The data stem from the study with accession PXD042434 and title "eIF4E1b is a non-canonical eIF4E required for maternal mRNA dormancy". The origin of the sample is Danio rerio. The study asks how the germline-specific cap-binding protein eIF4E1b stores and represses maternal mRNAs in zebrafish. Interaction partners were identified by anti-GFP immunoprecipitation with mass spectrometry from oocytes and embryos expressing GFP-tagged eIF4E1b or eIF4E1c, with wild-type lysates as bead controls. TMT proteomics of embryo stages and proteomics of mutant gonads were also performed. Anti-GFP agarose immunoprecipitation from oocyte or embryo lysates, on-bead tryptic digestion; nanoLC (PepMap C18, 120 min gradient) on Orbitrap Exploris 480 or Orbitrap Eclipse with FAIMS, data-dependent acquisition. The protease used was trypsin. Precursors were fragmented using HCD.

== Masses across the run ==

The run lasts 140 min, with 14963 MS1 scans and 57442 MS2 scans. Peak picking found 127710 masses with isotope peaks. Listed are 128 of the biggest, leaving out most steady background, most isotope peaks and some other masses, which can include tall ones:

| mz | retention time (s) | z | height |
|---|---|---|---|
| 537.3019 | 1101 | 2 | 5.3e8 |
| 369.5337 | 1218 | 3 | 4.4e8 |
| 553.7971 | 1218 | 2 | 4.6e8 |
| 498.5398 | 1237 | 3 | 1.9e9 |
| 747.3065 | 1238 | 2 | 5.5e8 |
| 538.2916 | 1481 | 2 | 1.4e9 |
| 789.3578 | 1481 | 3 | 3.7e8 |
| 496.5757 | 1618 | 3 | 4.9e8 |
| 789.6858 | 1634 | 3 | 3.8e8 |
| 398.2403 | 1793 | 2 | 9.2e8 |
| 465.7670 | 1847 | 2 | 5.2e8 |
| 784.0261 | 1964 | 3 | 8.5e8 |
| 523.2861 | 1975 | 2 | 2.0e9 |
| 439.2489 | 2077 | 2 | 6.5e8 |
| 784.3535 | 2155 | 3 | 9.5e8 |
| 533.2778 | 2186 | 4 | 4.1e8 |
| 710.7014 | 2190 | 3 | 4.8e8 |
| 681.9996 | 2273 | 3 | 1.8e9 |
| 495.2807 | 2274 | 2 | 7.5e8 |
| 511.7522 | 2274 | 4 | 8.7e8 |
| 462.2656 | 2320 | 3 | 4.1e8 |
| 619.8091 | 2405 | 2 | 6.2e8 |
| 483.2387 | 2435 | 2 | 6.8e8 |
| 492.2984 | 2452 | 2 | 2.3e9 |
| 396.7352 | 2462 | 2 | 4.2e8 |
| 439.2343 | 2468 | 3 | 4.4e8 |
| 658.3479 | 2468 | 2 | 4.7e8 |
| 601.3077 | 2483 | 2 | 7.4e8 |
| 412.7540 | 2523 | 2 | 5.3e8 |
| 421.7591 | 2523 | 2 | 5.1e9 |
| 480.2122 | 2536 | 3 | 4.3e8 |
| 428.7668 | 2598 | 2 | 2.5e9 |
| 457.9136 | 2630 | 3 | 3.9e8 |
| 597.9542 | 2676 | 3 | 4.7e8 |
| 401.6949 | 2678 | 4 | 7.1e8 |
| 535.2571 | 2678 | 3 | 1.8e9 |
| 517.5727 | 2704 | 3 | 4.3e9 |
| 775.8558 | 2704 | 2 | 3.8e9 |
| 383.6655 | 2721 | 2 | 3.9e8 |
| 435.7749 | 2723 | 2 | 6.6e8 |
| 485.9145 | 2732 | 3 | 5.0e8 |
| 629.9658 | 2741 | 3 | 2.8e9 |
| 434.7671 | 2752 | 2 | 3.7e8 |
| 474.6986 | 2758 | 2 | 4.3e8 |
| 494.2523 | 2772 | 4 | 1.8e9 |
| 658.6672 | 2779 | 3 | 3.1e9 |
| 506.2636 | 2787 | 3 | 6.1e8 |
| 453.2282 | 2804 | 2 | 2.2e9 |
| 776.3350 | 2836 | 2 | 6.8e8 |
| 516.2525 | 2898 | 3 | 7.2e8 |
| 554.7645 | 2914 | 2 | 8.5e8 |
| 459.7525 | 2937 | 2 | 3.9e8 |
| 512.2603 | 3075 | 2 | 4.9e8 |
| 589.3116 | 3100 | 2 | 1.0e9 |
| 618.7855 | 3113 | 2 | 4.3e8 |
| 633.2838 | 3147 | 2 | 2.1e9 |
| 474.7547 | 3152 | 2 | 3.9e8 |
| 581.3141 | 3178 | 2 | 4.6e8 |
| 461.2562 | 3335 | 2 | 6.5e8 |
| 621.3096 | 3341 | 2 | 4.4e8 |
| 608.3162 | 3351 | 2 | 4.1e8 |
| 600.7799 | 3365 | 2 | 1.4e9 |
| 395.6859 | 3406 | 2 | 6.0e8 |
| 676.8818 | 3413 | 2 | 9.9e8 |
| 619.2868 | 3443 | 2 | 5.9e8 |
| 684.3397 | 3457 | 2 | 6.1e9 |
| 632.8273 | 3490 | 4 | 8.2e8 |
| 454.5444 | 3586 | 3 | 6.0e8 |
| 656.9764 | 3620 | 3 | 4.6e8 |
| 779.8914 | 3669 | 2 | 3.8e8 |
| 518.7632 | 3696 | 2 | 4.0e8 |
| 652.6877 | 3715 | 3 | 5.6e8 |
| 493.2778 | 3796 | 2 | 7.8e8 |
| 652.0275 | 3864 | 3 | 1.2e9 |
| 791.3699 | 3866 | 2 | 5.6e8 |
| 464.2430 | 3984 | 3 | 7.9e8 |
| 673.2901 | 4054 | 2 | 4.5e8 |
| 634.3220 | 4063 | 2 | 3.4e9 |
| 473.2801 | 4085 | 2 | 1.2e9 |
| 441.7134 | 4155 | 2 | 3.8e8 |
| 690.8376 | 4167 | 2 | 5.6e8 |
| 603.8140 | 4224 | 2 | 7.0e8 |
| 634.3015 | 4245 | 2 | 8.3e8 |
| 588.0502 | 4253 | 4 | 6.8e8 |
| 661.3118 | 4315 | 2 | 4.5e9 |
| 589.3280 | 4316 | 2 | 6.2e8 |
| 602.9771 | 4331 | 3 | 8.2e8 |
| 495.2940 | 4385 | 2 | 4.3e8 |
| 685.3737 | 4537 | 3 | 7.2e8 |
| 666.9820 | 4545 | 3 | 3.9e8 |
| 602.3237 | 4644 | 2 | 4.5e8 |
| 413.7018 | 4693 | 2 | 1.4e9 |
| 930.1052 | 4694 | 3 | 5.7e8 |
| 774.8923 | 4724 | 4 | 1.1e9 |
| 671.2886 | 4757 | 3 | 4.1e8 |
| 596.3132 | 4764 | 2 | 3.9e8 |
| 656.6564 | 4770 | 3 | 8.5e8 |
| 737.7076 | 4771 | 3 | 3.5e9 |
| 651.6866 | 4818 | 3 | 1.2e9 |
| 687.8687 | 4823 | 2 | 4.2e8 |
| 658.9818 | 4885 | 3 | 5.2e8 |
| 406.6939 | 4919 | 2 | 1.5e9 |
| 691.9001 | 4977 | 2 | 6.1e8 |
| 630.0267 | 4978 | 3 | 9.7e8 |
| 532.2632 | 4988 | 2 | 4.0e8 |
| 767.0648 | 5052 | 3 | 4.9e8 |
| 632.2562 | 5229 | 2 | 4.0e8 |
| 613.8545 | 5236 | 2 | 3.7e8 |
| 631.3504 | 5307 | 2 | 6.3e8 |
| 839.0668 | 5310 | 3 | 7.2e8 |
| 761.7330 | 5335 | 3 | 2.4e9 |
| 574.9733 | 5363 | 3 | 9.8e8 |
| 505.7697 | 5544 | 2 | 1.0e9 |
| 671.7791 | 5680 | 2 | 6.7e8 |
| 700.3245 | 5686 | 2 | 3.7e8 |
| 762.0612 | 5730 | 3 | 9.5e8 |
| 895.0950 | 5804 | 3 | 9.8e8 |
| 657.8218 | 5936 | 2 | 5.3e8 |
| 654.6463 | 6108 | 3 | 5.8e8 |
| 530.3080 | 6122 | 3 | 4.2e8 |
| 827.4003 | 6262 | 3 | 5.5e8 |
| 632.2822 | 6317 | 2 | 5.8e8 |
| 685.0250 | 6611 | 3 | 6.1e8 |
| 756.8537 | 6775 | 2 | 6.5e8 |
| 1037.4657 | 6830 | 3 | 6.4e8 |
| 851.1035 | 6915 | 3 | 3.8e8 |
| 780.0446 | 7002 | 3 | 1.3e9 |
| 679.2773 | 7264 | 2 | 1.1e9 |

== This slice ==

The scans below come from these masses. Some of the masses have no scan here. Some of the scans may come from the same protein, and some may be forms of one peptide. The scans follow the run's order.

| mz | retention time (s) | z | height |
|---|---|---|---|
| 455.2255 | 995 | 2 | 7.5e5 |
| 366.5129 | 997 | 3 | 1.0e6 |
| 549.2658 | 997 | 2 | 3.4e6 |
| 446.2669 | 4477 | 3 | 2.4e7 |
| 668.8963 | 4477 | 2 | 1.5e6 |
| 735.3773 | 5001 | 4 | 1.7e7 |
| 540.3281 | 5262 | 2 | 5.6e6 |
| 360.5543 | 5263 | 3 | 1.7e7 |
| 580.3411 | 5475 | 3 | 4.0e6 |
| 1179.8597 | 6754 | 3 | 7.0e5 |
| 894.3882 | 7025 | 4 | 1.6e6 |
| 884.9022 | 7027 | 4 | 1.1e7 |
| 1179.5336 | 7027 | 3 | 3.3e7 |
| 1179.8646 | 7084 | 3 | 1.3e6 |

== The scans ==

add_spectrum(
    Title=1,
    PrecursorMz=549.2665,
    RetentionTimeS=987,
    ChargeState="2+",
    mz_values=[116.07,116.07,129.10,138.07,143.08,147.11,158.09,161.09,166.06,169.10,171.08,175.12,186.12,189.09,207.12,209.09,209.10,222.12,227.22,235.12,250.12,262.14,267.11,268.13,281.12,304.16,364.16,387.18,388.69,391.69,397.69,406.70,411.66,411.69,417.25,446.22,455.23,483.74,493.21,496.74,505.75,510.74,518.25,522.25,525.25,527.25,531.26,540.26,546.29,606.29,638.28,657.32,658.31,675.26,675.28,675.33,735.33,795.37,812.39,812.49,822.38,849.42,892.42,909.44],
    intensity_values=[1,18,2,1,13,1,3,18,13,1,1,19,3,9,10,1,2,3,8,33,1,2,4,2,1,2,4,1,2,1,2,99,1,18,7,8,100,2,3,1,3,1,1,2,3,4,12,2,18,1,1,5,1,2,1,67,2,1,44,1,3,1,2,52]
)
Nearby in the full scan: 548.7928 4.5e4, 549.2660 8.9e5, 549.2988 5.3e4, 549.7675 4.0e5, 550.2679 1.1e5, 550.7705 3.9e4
Candidate: STPHEELER (99%)
Interpreted peaks:
mz,ion
455.23,y7++
406.70,y6++
675.33,y5
909.44,y7
812.39,y6
235.12,int(PH)
175.12,y1
546.29,y4
161.09,a2
207.12,int(PH-CO)
189.09,b2
446.22,y7-H2O++
417.25,y3
657.32,y5-H2O
267.11,int(HE)
364.16,int(PHE)
505.75,y8++
158.09,y1-NH3
493.21,int(PHEE)
735.33,int(PHEELE)
540.26,p-H2O++
892.42,y7-NH3
304.16,y2
268.13,b3-H2O
795.37,y6-NH3
606.29,int(PHEEL)
171.08,b2-H2O
658.31,y5-NH3
496.74,y8-H2O++

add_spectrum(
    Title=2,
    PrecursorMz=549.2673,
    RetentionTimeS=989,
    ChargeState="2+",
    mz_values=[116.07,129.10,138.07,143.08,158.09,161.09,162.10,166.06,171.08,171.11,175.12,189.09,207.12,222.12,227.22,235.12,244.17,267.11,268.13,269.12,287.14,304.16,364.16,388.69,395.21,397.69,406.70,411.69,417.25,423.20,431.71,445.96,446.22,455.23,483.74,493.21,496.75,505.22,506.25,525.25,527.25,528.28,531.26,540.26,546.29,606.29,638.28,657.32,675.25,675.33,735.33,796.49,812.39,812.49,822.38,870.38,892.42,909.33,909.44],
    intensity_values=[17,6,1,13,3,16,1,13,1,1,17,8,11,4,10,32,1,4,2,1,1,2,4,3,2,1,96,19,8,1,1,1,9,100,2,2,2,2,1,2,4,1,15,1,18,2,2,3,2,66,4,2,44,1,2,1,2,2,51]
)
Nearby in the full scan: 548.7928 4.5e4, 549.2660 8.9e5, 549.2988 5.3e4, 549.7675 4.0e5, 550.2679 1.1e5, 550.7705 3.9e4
Same precursor as scan 1 and at about the same time. Shared peaks include scan 1's y2, y3, y4, y5, y6, y6++, y7 and y7++.
Candidate: STPHEELER (99%)
Interpreted peaks:
mz,ion
455.23,y7++
406.70,y6++
675.33,y5
909.44,y7
812.39,y6
235.12,int(PH)
546.29,y4
175.12,y1
161.09,a2
207.12,int(PH-CO)
446.22,y7-H2O++
189.09,b2
417.25,y3
735.33,int(PHEELE)
364.16,int(PHE)
267.11,int(HE)
657.32,y5-H2O
158.09,y1-NH3
496.75,y8-H2O++
892.42,y7-NH3
606.29,int(PHEEL)
268.13,b3-H2O
395.21,a4
493.21,int(PHEE)
304.16,y2
287.14,y2-NH3
540.26,p-H2O++
423.20,b4
528.28,y4-H2O
171.08,b2-H2O

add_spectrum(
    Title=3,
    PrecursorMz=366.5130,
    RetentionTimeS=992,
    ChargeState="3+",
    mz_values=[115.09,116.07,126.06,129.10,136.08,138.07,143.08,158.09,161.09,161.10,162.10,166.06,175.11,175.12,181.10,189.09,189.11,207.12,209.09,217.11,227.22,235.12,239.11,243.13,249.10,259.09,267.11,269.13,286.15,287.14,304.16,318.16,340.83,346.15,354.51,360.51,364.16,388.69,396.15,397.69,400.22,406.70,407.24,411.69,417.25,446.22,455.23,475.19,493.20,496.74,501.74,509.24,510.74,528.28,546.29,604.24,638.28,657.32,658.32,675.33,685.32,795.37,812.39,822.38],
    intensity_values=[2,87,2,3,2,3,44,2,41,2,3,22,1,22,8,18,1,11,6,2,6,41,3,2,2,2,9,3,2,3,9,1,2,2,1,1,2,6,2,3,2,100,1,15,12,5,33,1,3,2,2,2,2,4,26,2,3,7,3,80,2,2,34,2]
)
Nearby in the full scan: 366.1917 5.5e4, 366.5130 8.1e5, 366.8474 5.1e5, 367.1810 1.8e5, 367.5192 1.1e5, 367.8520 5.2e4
The same neutral mass as scan 1, in a different charge state and at about the same time. Recurring here: scan 1's y1, y2, y3, y4, y5, y6, y6++ and y7++.
Candidate: STPHEELER (99%)
Interpreted peaks:
mz,ion
406.70,y6++
675.33,y5
235.12,int(PH)
161.09,a2
812.39,y6
455.23,y7++
546.29,y4
175.12,y1
189.09,b2
417.25,y3
207.12,int(PH-CO)
304.16,y2
267.11,int(HE)
657.32,y5-H2O
446.22,y7-H2O++
528.28,y4-H2O
287.14,y2-NH3
239.11,int(HE-CO)
493.20,int(PHEE)
346.15,int(PHE-H2O)
259.09,int(EE)
158.09,y1-NH3
795.37,y6-NH3
396.15,int(HEE)
400.22,y3-NH3
364.16,int(PHE)
249.10,int(HE-H2O)
286.15,y2-H2O
496.74,y8-H2O++
243.13,int(EL)
509.24,int(HEEL)
360.51,p-H2O+++

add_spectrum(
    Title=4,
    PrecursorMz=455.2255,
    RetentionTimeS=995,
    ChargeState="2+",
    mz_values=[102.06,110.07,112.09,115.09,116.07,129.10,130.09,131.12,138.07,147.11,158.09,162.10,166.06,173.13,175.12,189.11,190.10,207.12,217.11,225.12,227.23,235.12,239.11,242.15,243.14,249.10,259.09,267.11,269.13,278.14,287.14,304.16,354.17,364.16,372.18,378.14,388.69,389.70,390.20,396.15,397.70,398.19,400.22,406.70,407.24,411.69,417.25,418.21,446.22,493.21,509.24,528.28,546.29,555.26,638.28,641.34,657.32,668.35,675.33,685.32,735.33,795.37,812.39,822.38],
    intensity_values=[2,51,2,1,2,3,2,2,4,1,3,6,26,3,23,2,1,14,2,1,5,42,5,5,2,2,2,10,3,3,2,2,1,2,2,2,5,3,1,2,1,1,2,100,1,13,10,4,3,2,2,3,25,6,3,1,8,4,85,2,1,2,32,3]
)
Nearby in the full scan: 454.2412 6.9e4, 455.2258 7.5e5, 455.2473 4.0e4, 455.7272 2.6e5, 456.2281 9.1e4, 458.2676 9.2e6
Relative to scan 3, the neutral mass is about 188.08 Da lighter. The two peak together, so the shorter may have broken off the longer in the ion source. Shared peaks include that scan's y1, y2, y3, y4, y5, y6 and y6++.
Candidate: PHEELER (99%)
Interpreted peaks:
mz,ion
406.70,y6++
675.33,y5
110.07,H immonium
235.12,b2
812.39,y6
546.29,y4
175.12,y1
207.12,a2
417.25,y3
267.11,int(HE)
657.32,y5-H2O
239.11,int(HE-CO)
158.09,y1-NH3
528.28,y4-H2O
446.22,p-H2O++
287.14,y2-NH3
217.11,b2-H2O
249.10,int(HE-H2O)
364.16,b3
509.24,int(HEEL)
102.06,E immonium
396.15,int(HEE)
378.14,int(HEE-H2O)
304.16,y2
112.09,R-NH3 immonium
259.09,int(EE)
243.14,int(EL)
493.21,b4
795.37,y6-NH3
400.22,y3-NH3
372.18,int(EEL)
397.70,y6-H2O++
354.17,int(EEL-H2O)
735.33,b6
398.19,y6-NH3++
225.12,int(EL-H2O)

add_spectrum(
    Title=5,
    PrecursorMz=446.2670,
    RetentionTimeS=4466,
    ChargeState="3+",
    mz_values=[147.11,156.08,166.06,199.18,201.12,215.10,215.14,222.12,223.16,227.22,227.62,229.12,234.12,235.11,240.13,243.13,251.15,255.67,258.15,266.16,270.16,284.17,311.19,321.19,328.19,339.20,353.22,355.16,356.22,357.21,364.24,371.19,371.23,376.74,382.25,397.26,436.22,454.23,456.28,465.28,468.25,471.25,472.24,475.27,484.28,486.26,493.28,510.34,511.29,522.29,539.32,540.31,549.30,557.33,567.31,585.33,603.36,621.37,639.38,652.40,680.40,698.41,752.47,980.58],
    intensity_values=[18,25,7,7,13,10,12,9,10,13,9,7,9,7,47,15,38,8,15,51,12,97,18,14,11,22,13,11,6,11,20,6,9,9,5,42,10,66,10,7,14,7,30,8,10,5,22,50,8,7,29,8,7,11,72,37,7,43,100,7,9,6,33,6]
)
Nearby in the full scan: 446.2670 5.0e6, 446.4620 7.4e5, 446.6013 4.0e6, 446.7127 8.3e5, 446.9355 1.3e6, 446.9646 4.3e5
Candidate: EKVDILELLHK (99%)
Interpreted peaks:
mz,ion
639.38,y5
284.17,y2
567.31,b5-H2O
454.23,b4-H2O
266.16,y2-H2O
510.34,y4
240.13,b2-H2O
621.37,y5-H2O
397.26,y3
251.15,int(LH)
585.33,b5
752.47,y6
472.24,b4
339.20,b3-H2O
493.28,int(ELLH)
364.24,int(LLH)
147.11,y1
311.19,y5-H2O++
243.13,int(LE)
258.15,b2
201.12,int(DI-CO)
215.14,int(LE-CO)
557.33,a5
328.19,int(VDI)
357.21,b3
215.10,int(VD)
456.28,int(KVDI)
223.16,int(LH-CO)
227.62,b4-H2O++
680.40,b6-H2O
376.74,y6++
255.67,y4++
229.12,int(DI)
698.41,b6
356.22,int(ILE)
980.58,y8

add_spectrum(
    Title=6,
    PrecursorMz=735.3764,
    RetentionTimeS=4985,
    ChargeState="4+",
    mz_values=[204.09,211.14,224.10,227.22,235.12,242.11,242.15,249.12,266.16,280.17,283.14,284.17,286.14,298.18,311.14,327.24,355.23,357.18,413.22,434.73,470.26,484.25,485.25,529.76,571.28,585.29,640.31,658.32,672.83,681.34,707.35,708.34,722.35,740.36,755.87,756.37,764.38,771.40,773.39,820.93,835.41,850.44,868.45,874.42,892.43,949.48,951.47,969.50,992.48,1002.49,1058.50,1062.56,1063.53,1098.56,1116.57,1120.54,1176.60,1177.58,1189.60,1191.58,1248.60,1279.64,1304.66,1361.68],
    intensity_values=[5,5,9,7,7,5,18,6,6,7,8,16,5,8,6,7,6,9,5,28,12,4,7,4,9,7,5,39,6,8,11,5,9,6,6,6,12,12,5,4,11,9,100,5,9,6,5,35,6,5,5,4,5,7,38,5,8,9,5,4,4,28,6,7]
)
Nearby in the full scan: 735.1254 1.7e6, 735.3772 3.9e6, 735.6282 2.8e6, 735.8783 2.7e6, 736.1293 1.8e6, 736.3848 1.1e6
Candidate: LAGLDPHTGSLNQGPSLYFTPISSAEHK via the M+1 peak (99%)
Interpreted peaks:
mz,ion
868.45,y8
658.32,y6
1116.57,y10
969.50,y9
434.73,y8++
1279.64,y11
242.15,b3
284.17,y2
771.40,y7
470.26,b5
764.38,b16-H2O++
357.18,int(AGLD)
850.44,y8-H2O
571.28,y5
1177.58,y22-NH3++
224.10,int(GPS-H2O)
298.18,int(PSL)
1176.60,b12
681.34,b14++
283.14,int(YF-CO)
485.25,y9++
327.24,a4
1361.68,b14
1098.56,y10-H2O
585.29,int(PISSAE)
235.12,int(PH)
280.17,int(PSL-H2O)
1304.66,b13
266.16,y2-H2O
311.14,int(YF)
249.12,int(FT)
672.83,b14-NH3++
949.48,b10
355.23,b4
242.11,int(GPS)
286.14,int(GLD)
211.14,int(PI)
773.39,b16++
413.22,y3
1062.56,b11
484.25,y4
820.93,b17-H2O++

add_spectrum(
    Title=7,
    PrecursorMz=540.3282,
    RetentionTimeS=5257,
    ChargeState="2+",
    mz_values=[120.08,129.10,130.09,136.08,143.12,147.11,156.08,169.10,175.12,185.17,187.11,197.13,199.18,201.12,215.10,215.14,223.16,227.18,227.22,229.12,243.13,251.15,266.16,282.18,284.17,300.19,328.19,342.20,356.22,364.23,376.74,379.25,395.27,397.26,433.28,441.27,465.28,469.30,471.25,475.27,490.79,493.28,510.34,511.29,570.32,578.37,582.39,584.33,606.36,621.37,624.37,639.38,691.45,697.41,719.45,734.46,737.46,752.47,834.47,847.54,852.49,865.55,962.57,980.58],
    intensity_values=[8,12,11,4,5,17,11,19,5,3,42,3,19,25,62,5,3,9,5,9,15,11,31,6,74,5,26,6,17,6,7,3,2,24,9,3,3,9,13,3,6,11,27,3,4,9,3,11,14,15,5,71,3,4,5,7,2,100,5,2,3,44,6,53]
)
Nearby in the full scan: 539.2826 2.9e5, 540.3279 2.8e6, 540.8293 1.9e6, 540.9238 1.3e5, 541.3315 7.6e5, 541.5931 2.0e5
Relative to scan 5, the neutral mass is about 257.14 Da lighter. Recurring here: that scan's y1, y2, y3, y4, y5, y6, y6++ and y8. Shifted by that mass: that scan's b4 to 215.10 (b2 here), b5 to 328.19 (b3 here), b6 to 441.27 (b4 here).
Candidate: VDILELLHK (99%)
Interpreted peaks:
mz,ion
752.47,y6
284.17,y2
639.38,y5
215.10,b2
980.58,y8
865.55,y7
187.11,a2
266.16,y2-H2O
510.34,y4
328.19,b3
201.12,int(DI-CO)
397.26,y3
199.18,int(IL-CO)
356.22,int(ILE)
147.11,y1
621.37,y5-H2O
243.13,int(LE)
471.25,int(DILE)
129.10,y1-H2O
251.15,int(LH)
493.28,int(ELLH)
130.09,y1-NH3
469.30,int(ILEL)
227.18,int(IL)
229.12,int(DI)
433.28,y7++
734.46,y6-H2O
376.74,y6++
490.79,y8++
342.20,int(DIL)
364.23,int(LLH)
962.57,y8-H2O
215.14,int(LE-CO)
300.19,a3
570.32,b5
223.16,int(LH-CO)
379.25,y3-H2O
441.27,b4
847.54,y7-H2O

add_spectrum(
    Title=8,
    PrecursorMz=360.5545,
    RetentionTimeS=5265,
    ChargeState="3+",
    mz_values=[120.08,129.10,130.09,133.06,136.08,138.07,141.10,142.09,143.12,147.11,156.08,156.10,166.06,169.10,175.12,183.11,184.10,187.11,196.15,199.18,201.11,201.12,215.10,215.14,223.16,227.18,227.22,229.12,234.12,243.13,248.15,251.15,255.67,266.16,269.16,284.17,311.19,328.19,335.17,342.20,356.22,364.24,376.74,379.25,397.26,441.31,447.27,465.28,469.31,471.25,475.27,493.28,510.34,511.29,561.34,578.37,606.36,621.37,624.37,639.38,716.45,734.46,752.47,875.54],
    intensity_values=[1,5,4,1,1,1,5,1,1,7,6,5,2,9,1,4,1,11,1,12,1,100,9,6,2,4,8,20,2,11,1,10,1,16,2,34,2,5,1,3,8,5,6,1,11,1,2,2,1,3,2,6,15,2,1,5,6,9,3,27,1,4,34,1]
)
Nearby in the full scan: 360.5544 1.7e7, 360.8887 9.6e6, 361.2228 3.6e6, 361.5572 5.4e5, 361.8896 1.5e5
Same neutral mass as scan 7, at another charge and at about the same time. Recurring here: scan 7's b3, y1, y2, y3, y4, y5, y6 and y6++.
Candidate: VDILELLHK (99%)
Interpreted peaks:
mz,ion
284.17,y2
752.47,y6
639.38,y5
266.16,y2-H2O
510.34,y4
397.26,y3
187.11,a2
215.10,b2
621.37,y5-H2O
356.22,int(ILE)
147.11,y1
493.28,int(ELLH)
376.74,y6++
129.10,y1-H2O
364.24,int(LLH)
328.19,b3
130.09,y1-NH3
734.46,y6-H2O
342.20,int(DIL)
471.25,int(DILE)
311.19,y5-H2O++
379.25,y3-H2O
255.67,y4++
469.31,int(ILEL)

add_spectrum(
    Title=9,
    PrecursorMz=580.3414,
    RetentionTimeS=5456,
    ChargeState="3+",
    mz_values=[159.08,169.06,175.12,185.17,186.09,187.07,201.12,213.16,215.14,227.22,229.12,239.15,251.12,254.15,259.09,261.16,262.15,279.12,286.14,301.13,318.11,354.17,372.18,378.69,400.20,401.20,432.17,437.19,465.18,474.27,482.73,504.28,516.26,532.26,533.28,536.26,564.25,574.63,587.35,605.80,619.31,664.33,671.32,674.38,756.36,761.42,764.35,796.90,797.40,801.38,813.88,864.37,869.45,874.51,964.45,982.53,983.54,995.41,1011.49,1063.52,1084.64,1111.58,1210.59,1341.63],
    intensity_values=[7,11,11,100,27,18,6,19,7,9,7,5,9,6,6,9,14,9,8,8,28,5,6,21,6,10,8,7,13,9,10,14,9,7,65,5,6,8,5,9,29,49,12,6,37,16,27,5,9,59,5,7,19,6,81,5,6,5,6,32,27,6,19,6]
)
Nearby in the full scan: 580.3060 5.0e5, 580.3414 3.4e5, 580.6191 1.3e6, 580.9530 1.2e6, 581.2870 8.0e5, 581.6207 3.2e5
Candidate: ANIDLKPLLSSLNVNK (90%)
Interpreted peaks:
mz,ion
1084.64,y10
186.09,b2
761.42,y7
169.06,b2-NH3
261.16,y2
474.27,y4
874.51,y8
674.38,y6
587.35,y5
Likely interfering peptide: KQELEEILHDLESR (3+), giving y1 175.12, y2 262.15, y4 504.28, y5 619.31, y6 756.36, y7 869.45, y8 982.53, b8 983.54, y9 1111.58

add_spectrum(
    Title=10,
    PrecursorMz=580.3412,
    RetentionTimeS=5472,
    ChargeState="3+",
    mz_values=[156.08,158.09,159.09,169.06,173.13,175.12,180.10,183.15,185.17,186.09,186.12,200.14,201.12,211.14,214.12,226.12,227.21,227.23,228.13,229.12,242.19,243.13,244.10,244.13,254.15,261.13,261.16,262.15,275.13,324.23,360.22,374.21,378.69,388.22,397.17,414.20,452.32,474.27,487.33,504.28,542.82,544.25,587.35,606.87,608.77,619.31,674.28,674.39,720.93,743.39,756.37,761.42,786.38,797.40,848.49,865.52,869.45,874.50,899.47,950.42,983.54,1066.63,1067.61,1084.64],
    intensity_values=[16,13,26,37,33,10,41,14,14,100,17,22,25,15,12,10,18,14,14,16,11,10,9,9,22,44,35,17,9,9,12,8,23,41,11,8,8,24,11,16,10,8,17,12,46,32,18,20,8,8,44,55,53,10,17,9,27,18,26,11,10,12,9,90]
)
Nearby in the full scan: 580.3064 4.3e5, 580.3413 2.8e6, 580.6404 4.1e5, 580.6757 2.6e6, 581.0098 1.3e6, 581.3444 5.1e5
Same precursor as scan 9 and at about the same time. The peaks in common include that scan's b2, y2, y4, y5, y6, y7, y8 and y10.
Candidate: ANIDLKPLLSSLNVNK (99%)
Interpreted peaks:
mz,ion
186.09,b2
1084.64,y10
761.42,y7
169.06,b2-NH3
261.16,y2
474.27,y4
674.39,y6
874.50,y8
848.49,b8-NH3
587.35,y5
158.09,a2
606.87,y11++
360.22,y3
1066.63,y10-H2O
397.17,b4-NH3
542.82,y10++
244.13,y2-NH3
865.52,b8
1067.61,y10-NH3
324.23,int(PLL)
720.93,y13++
414.20,b4
452.32,int(LKPL)
Likely interfering peptide: KQELEEILHDLESR (3+), giving y1 175.12, y2 262.15, y4 504.28, y5 619.31, y6 756.37, y7 869.45, b8 983.54

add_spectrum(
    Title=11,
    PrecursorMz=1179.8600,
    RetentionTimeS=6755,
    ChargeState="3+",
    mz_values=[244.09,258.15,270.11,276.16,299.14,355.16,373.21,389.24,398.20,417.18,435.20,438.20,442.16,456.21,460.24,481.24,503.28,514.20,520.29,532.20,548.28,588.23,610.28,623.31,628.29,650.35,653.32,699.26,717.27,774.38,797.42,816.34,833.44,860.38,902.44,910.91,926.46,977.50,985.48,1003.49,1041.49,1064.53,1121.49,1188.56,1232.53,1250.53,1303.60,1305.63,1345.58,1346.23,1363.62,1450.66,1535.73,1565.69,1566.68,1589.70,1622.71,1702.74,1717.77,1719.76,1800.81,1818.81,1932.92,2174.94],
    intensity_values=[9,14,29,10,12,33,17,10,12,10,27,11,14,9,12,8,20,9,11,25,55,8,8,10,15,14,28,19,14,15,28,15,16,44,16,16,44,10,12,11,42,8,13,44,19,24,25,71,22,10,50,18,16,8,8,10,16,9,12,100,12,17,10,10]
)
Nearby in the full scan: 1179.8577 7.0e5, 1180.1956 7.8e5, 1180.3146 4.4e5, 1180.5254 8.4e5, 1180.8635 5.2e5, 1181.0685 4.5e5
Candidate: ESGADQEVPHAELPEQTPGDFDFN[+0.9840]EFFNLEK (98%)
Interpreted peaks:
mz,ion
1719.76,y14
548.28,int(PHAEL)
1363.62,b13
1188.56,y9
860.38,y14++
926.46,y7
1041.49,y8
355.16,int(PEQ)
270.11,int(PGD)
797.42,y6
435.20,int(PHAE)
532.20,int(PGDFD)
1303.60,y10
1250.53,b12
503.28,y4
1232.53,b12-H2O
699.26,b7-H2O
1450.66,y11
1818.81,b17
1622.71,y13
910.91,y15++
816.34,b8
258.15,y2-H2O
650.35,y5
717.27,b7
442.16,b5-H2O
1121.49,b11
1717.77,b16
1800.81,b17-H2O
276.16,y2
389.24,y3
1589.70,b15
417.18,int(PGDF)
244.09,int(DQ)
456.21,int(PEQT)
1702.74,y14-NH3
610.28,int(PEQTPG)
1565.69,y12
588.23,b6

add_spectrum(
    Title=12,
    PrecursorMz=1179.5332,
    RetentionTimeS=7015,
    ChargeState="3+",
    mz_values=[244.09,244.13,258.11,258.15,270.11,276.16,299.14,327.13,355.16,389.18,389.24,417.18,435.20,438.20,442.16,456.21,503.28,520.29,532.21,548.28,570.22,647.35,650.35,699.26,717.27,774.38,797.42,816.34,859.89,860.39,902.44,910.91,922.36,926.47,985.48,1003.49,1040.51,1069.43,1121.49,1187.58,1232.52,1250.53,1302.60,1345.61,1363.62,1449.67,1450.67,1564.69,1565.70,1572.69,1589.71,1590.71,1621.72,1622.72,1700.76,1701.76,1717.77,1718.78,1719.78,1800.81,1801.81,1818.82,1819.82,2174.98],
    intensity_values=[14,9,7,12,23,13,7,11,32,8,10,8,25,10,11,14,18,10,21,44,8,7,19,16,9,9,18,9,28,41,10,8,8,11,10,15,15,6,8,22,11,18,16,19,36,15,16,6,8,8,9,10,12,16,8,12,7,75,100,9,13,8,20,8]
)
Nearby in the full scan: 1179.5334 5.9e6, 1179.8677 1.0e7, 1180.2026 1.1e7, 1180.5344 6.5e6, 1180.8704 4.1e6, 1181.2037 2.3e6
Relative to scan 11, the neutral mass is about 0.98 Da lighter. The peaks in common include scan 11's b16, b17, y2, y3, y4, y5, y6 and y7. Moved by the same mass: that scan's y8 to 1040.51, y9 to 1187.58, y10 to 1302.60, y11 to 1449.67, y12 to 1564.69.
Candidate: ESGADQEVPHAELPEQTPGDFDFNEFFNLEK (98%)
Interpreted peaks:
mz,ion
1719.78,y14 13C
1718.78,y14
548.28,int(PHAEL)
860.39,y14++ 13C
1363.62,b13
355.16,int(PEQ)
859.89,y14++
435.20,int(PHAE)
270.11,int(PGD)
1187.58,y9
532.21,int(PGDFD)
1819.82,y15
1345.61,b13-H2O
650.35,y5
503.28,y4
1250.53,b12
797.42,y6
1450.67,y11 13C
1302.60,y10
1622.72,b29-NH3++
699.26,b7-H2O
1449.67,y11
1040.51,y8
244.09,int(DQ)
456.21,int(PEQT)
276.16,y2
1801.81,b17-H2O 13C
1701.76,y14-NH3
1621.72,y13
258.15,y2-H2O
926.47,y7
442.16,b5-H2O
1232.52,b12-H2O
327.13,b4-H2O
1590.71,b15 13C
389.24,y3
816.34,b8
717.27,b7
1589.71,b15
1800.81,b17-H2O
1818.82,b17
1121.49,b11
570.22,b6-H2O
1565.70,y12 13C
1572.69,b15-NH3
417.18,int(PGDF)
1717.77,b16
258.11,int(QE)
1564.69,y12

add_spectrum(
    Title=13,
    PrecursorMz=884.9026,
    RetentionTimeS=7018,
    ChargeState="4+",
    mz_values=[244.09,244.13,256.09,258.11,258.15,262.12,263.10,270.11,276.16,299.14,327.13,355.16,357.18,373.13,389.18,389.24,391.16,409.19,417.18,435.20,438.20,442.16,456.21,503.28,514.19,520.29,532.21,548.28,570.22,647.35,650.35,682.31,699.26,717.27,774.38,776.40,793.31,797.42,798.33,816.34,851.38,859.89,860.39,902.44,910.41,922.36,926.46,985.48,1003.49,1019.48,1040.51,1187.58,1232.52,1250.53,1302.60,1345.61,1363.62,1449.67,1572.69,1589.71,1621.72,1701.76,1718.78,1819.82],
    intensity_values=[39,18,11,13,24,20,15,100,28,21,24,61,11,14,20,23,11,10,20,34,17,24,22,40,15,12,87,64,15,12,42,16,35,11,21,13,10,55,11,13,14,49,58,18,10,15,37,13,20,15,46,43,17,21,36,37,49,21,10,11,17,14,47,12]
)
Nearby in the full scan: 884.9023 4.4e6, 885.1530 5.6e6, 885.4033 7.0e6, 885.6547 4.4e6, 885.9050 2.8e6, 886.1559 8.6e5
Same neutral mass as scan 12, at another charge and at about the same time. The peaks in common include that scan's y8, y9, y10, y11, y13, y14, y14++ and y15.
Candidate: ESGADQEVPHAELPEQTPGDFDFNEFFNLEK (99%)
Interpreted peaks:
mz,ion
270.11,int(PGD)
532.21,int(PGDFD)
548.28,int(PHAEL)
355.16,int(PEQ)
860.39,y14++ 13C
797.42,y6
859.89,y14++
1363.62,b13
1718.78,y14
1040.51,y8
1187.58,y9
650.35,y5
503.28,y4
244.09,int(DQ)
926.46,y7
1345.61,b13-H2O
1302.60,y10
699.26,b7-H2O
435.20,int(PHAE)
276.16,y2
442.16,b5-H2O
258.15,y2-H2O
327.13,b4-H2O
389.24,y3
456.21,int(PEQT)
1449.67,y11
1250.53,b12
417.18,int(PGDF)
262.12,int(FN)
1232.52,b12-H2O
1621.72,y13
682.31,b13++
263.10,int(DF)
570.22,b6-H2O
373.13,int(DQE)
851.38,y14-NH3++
1701.76,y14-NH3
816.34,b8
258.11,int(QE)
1819.82,y15
717.27,b7
1589.71,b15
357.18,int(QEV)
391.16,int(FNE)
256.09,b3-H2O
798.33,b8-H2O
1572.69,b15-NH3
409.19,int(FFN)
910.41,y15++

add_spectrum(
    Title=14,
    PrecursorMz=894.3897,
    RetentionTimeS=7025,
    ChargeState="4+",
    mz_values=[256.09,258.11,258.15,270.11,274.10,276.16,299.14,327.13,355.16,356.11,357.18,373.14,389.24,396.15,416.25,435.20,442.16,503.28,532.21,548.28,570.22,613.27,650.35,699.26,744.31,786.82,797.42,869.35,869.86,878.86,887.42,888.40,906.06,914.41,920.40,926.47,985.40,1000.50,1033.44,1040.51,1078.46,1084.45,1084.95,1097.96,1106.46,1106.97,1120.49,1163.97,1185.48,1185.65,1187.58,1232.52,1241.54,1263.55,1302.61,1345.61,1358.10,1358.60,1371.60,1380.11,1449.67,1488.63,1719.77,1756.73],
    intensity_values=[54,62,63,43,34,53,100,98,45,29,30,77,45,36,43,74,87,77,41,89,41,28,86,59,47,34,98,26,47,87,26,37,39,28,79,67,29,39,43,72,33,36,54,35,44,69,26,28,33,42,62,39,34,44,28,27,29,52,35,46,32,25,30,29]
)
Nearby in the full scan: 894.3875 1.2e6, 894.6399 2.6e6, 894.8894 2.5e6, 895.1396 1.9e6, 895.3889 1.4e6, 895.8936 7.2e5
Candidate: ESGADQEVPHAELPEQTPGDFDFNEFFNLEK plus a potassium ion in place of a proton (+37.956 Da), site not determined (40%)
Interpreted peaks:
mz,ion
327.13,b4-H2O
797.42,y6
548.28,int(PHAEL)
442.16,b5-H2O
878.86,y14++
650.35,y5
920.40,y23+++
373.14,int(DQE)
503.28,y4
435.20,int(PHAE)
1040.51,y8
1106.97,y18++ 13C
926.47,y7
258.15,y2-H2O
258.11,int(QE)
1187.58,y9
699.26,b7-H2O
256.09,b3-H2O
276.16,y2
869.86,y14-H2O++
1380.11,y23++
355.16,int(PEQ)
389.24,y3
1106.46,y18++
570.22,b6-H2O
1232.52,b12-H2O
1097.96,y18-NH3++
1371.60,y23-NH3++
274.10,b3
1185.48,b22-H2O++
1449.67,y11
357.18,int(QEV)
1756.73,y14
1302.61,y10
1345.61,b13-H2O

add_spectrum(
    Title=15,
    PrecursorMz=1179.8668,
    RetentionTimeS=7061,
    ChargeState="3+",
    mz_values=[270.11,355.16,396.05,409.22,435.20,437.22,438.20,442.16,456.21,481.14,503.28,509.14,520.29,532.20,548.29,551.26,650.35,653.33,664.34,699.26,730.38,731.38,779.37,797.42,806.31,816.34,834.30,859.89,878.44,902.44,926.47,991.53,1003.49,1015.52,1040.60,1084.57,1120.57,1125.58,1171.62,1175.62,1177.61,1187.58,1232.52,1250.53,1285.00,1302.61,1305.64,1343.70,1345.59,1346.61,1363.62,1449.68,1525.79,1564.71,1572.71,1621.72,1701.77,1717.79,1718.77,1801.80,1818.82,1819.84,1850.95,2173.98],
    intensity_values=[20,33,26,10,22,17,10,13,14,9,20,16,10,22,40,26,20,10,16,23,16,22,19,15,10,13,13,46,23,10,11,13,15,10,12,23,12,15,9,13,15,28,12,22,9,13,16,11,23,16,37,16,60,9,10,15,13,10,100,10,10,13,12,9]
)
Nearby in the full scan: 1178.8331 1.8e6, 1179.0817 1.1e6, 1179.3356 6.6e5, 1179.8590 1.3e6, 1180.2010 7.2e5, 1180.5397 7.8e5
Candidate: ESGADQEVPHAELPEQTPGDFDFNEFFNLEK via the M+1 peak (90%)
Interpreted peaks:
mz,ion
1718.77,y14
859.89,y14++
548.29,int(PHAEL)
1363.62,b13
355.16,int(PEQ)
1187.58,y9
699.26,b7-H2O
532.20,int(PGDFD)
435.20,int(PHAE)
1250.53,b12
270.11,int(PGD)
503.28,y4
650.35,y5
1449.68,y11
797.42,y6
1621.72,y13
456.21,int(PEQT)
442.16,b5-H2O
1819.84,y15
1302.61,y10
816.34,b8
1232.52,b12-H2O
926.47,y7
1818.82,b17
1801.80,b17-NH3
2173.98,y18
1564.71,y12

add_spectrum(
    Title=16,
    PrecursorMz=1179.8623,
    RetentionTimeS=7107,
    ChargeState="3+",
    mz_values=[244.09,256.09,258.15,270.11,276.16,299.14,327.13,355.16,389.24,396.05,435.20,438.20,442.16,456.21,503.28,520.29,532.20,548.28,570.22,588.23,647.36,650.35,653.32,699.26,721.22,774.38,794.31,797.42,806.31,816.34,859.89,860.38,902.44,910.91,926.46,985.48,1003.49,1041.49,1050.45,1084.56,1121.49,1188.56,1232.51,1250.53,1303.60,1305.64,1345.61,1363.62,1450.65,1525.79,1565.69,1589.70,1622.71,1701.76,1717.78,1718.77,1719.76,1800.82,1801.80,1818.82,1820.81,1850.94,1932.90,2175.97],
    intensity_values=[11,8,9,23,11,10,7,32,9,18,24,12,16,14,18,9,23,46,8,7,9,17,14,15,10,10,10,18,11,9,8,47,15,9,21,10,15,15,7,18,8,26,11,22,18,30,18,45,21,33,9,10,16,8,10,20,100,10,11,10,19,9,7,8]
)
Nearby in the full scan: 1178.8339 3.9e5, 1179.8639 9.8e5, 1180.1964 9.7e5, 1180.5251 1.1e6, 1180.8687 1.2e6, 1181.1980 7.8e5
Same precursor as scan 11, but 6 min later. Recurring here: that scan's y9, y10, y11, y12, y13, y14, y14++ and y15++.
Candidate: ESGADQEVPHAELPEQTPGDFDFN[+0.9840]EFFNLEK (99%)
Interpreted peaks:
mz,ion
1719.76,y14
860.38,y14++
548.28,int(PHAEL)
1363.62,b13
355.16,int(PEQ)
1188.56,y9
435.20,int(PHAE)
532.20,int(PGDFD)
270.11,int(PGD)
1250.53,b12
926.46,y7
1450.65,y11
1718.77,b16 13C
1820.81,y15
797.42,y6
1303.60,y10
1345.61,b13-H2O
503.28,y4
650.35,y5
442.16,b5-H2O
1622.71,y13
699.26,b7-H2O
1041.49,y8
456.21,int(PEQT)
1232.51,b12-H2O
1801.80,b17-NH3
244.09,int(DQ)
276.16,y2
1818.82,b17
1717.78,b16
1589.70,b15
1800.82,b17-H2O
258.15,y2-H2O
816.34,b8
389.24,y3
910.91,y15++
1565.69,y12
1121.49,b11
570.22,b6-H2O
1701.76,y14-H2O
256.09,b3-H2O
327.13,b4-H2O
588.23,b6
1050.45,b10

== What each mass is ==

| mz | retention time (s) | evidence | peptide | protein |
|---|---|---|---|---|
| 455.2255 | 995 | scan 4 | PHEELER | eif4enif1 |
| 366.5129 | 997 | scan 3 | STPHEELER | eif4enif1 |
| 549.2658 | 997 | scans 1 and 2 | STPHEELER | eif4enif1 |
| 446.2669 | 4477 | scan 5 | EKVDILELLHK | eif4enif1 |
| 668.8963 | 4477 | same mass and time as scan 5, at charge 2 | EKVDILELLHK | eif4enif1 |
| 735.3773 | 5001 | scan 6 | LAGLDPHTGSLNQGPSLYFTPISSAEHK via the M+1 peak | eif4enif1 |
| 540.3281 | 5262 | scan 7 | VDILELLHK | eif4enif1 |
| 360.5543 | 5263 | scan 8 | VDILELLHK | eif4enif1 |
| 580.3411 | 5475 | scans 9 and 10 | ANIDLKPLLSSLNVNK | eif4enif1 |
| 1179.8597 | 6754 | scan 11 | ESGADQEVPHAELPEQTPGDFDFN[+0.9840]EFFNLEK | eif4enif1 |
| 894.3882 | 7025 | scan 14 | ESGADQEVPHAELPEQTPGDFDFNEFFNLEK plus a potassium ion in place of a proton (+37.956 Da), site not determined (only a guess) | eif4enif1, if the peptide is right |
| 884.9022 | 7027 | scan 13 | ESGADQEVPHAELPEQTPGDFDFNEFFNLEK | eif4enif1 |
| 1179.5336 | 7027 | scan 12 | ESGADQEVPHAELPEQTPGDFDFNEFFNLEK | eif4enif1 |
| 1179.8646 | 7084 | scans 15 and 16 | ESGADQEVPHAELPEQTPGDFDFN[+0.9840]EFFNLEK | eif4enif1 |

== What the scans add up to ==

- Scans 1, 2, 3, 4, 5, 6, 7, 8, 9, 10, 11, 12, 13, 15 and 16: 7 peptides of Eukaryotic translation initiation factor 4E transporter isoform X1 (eif4enif1, A0AC58JRD3). These scans cover residues 268-298 and 341-404 of its 944 residues. Scan 14 may belong here too.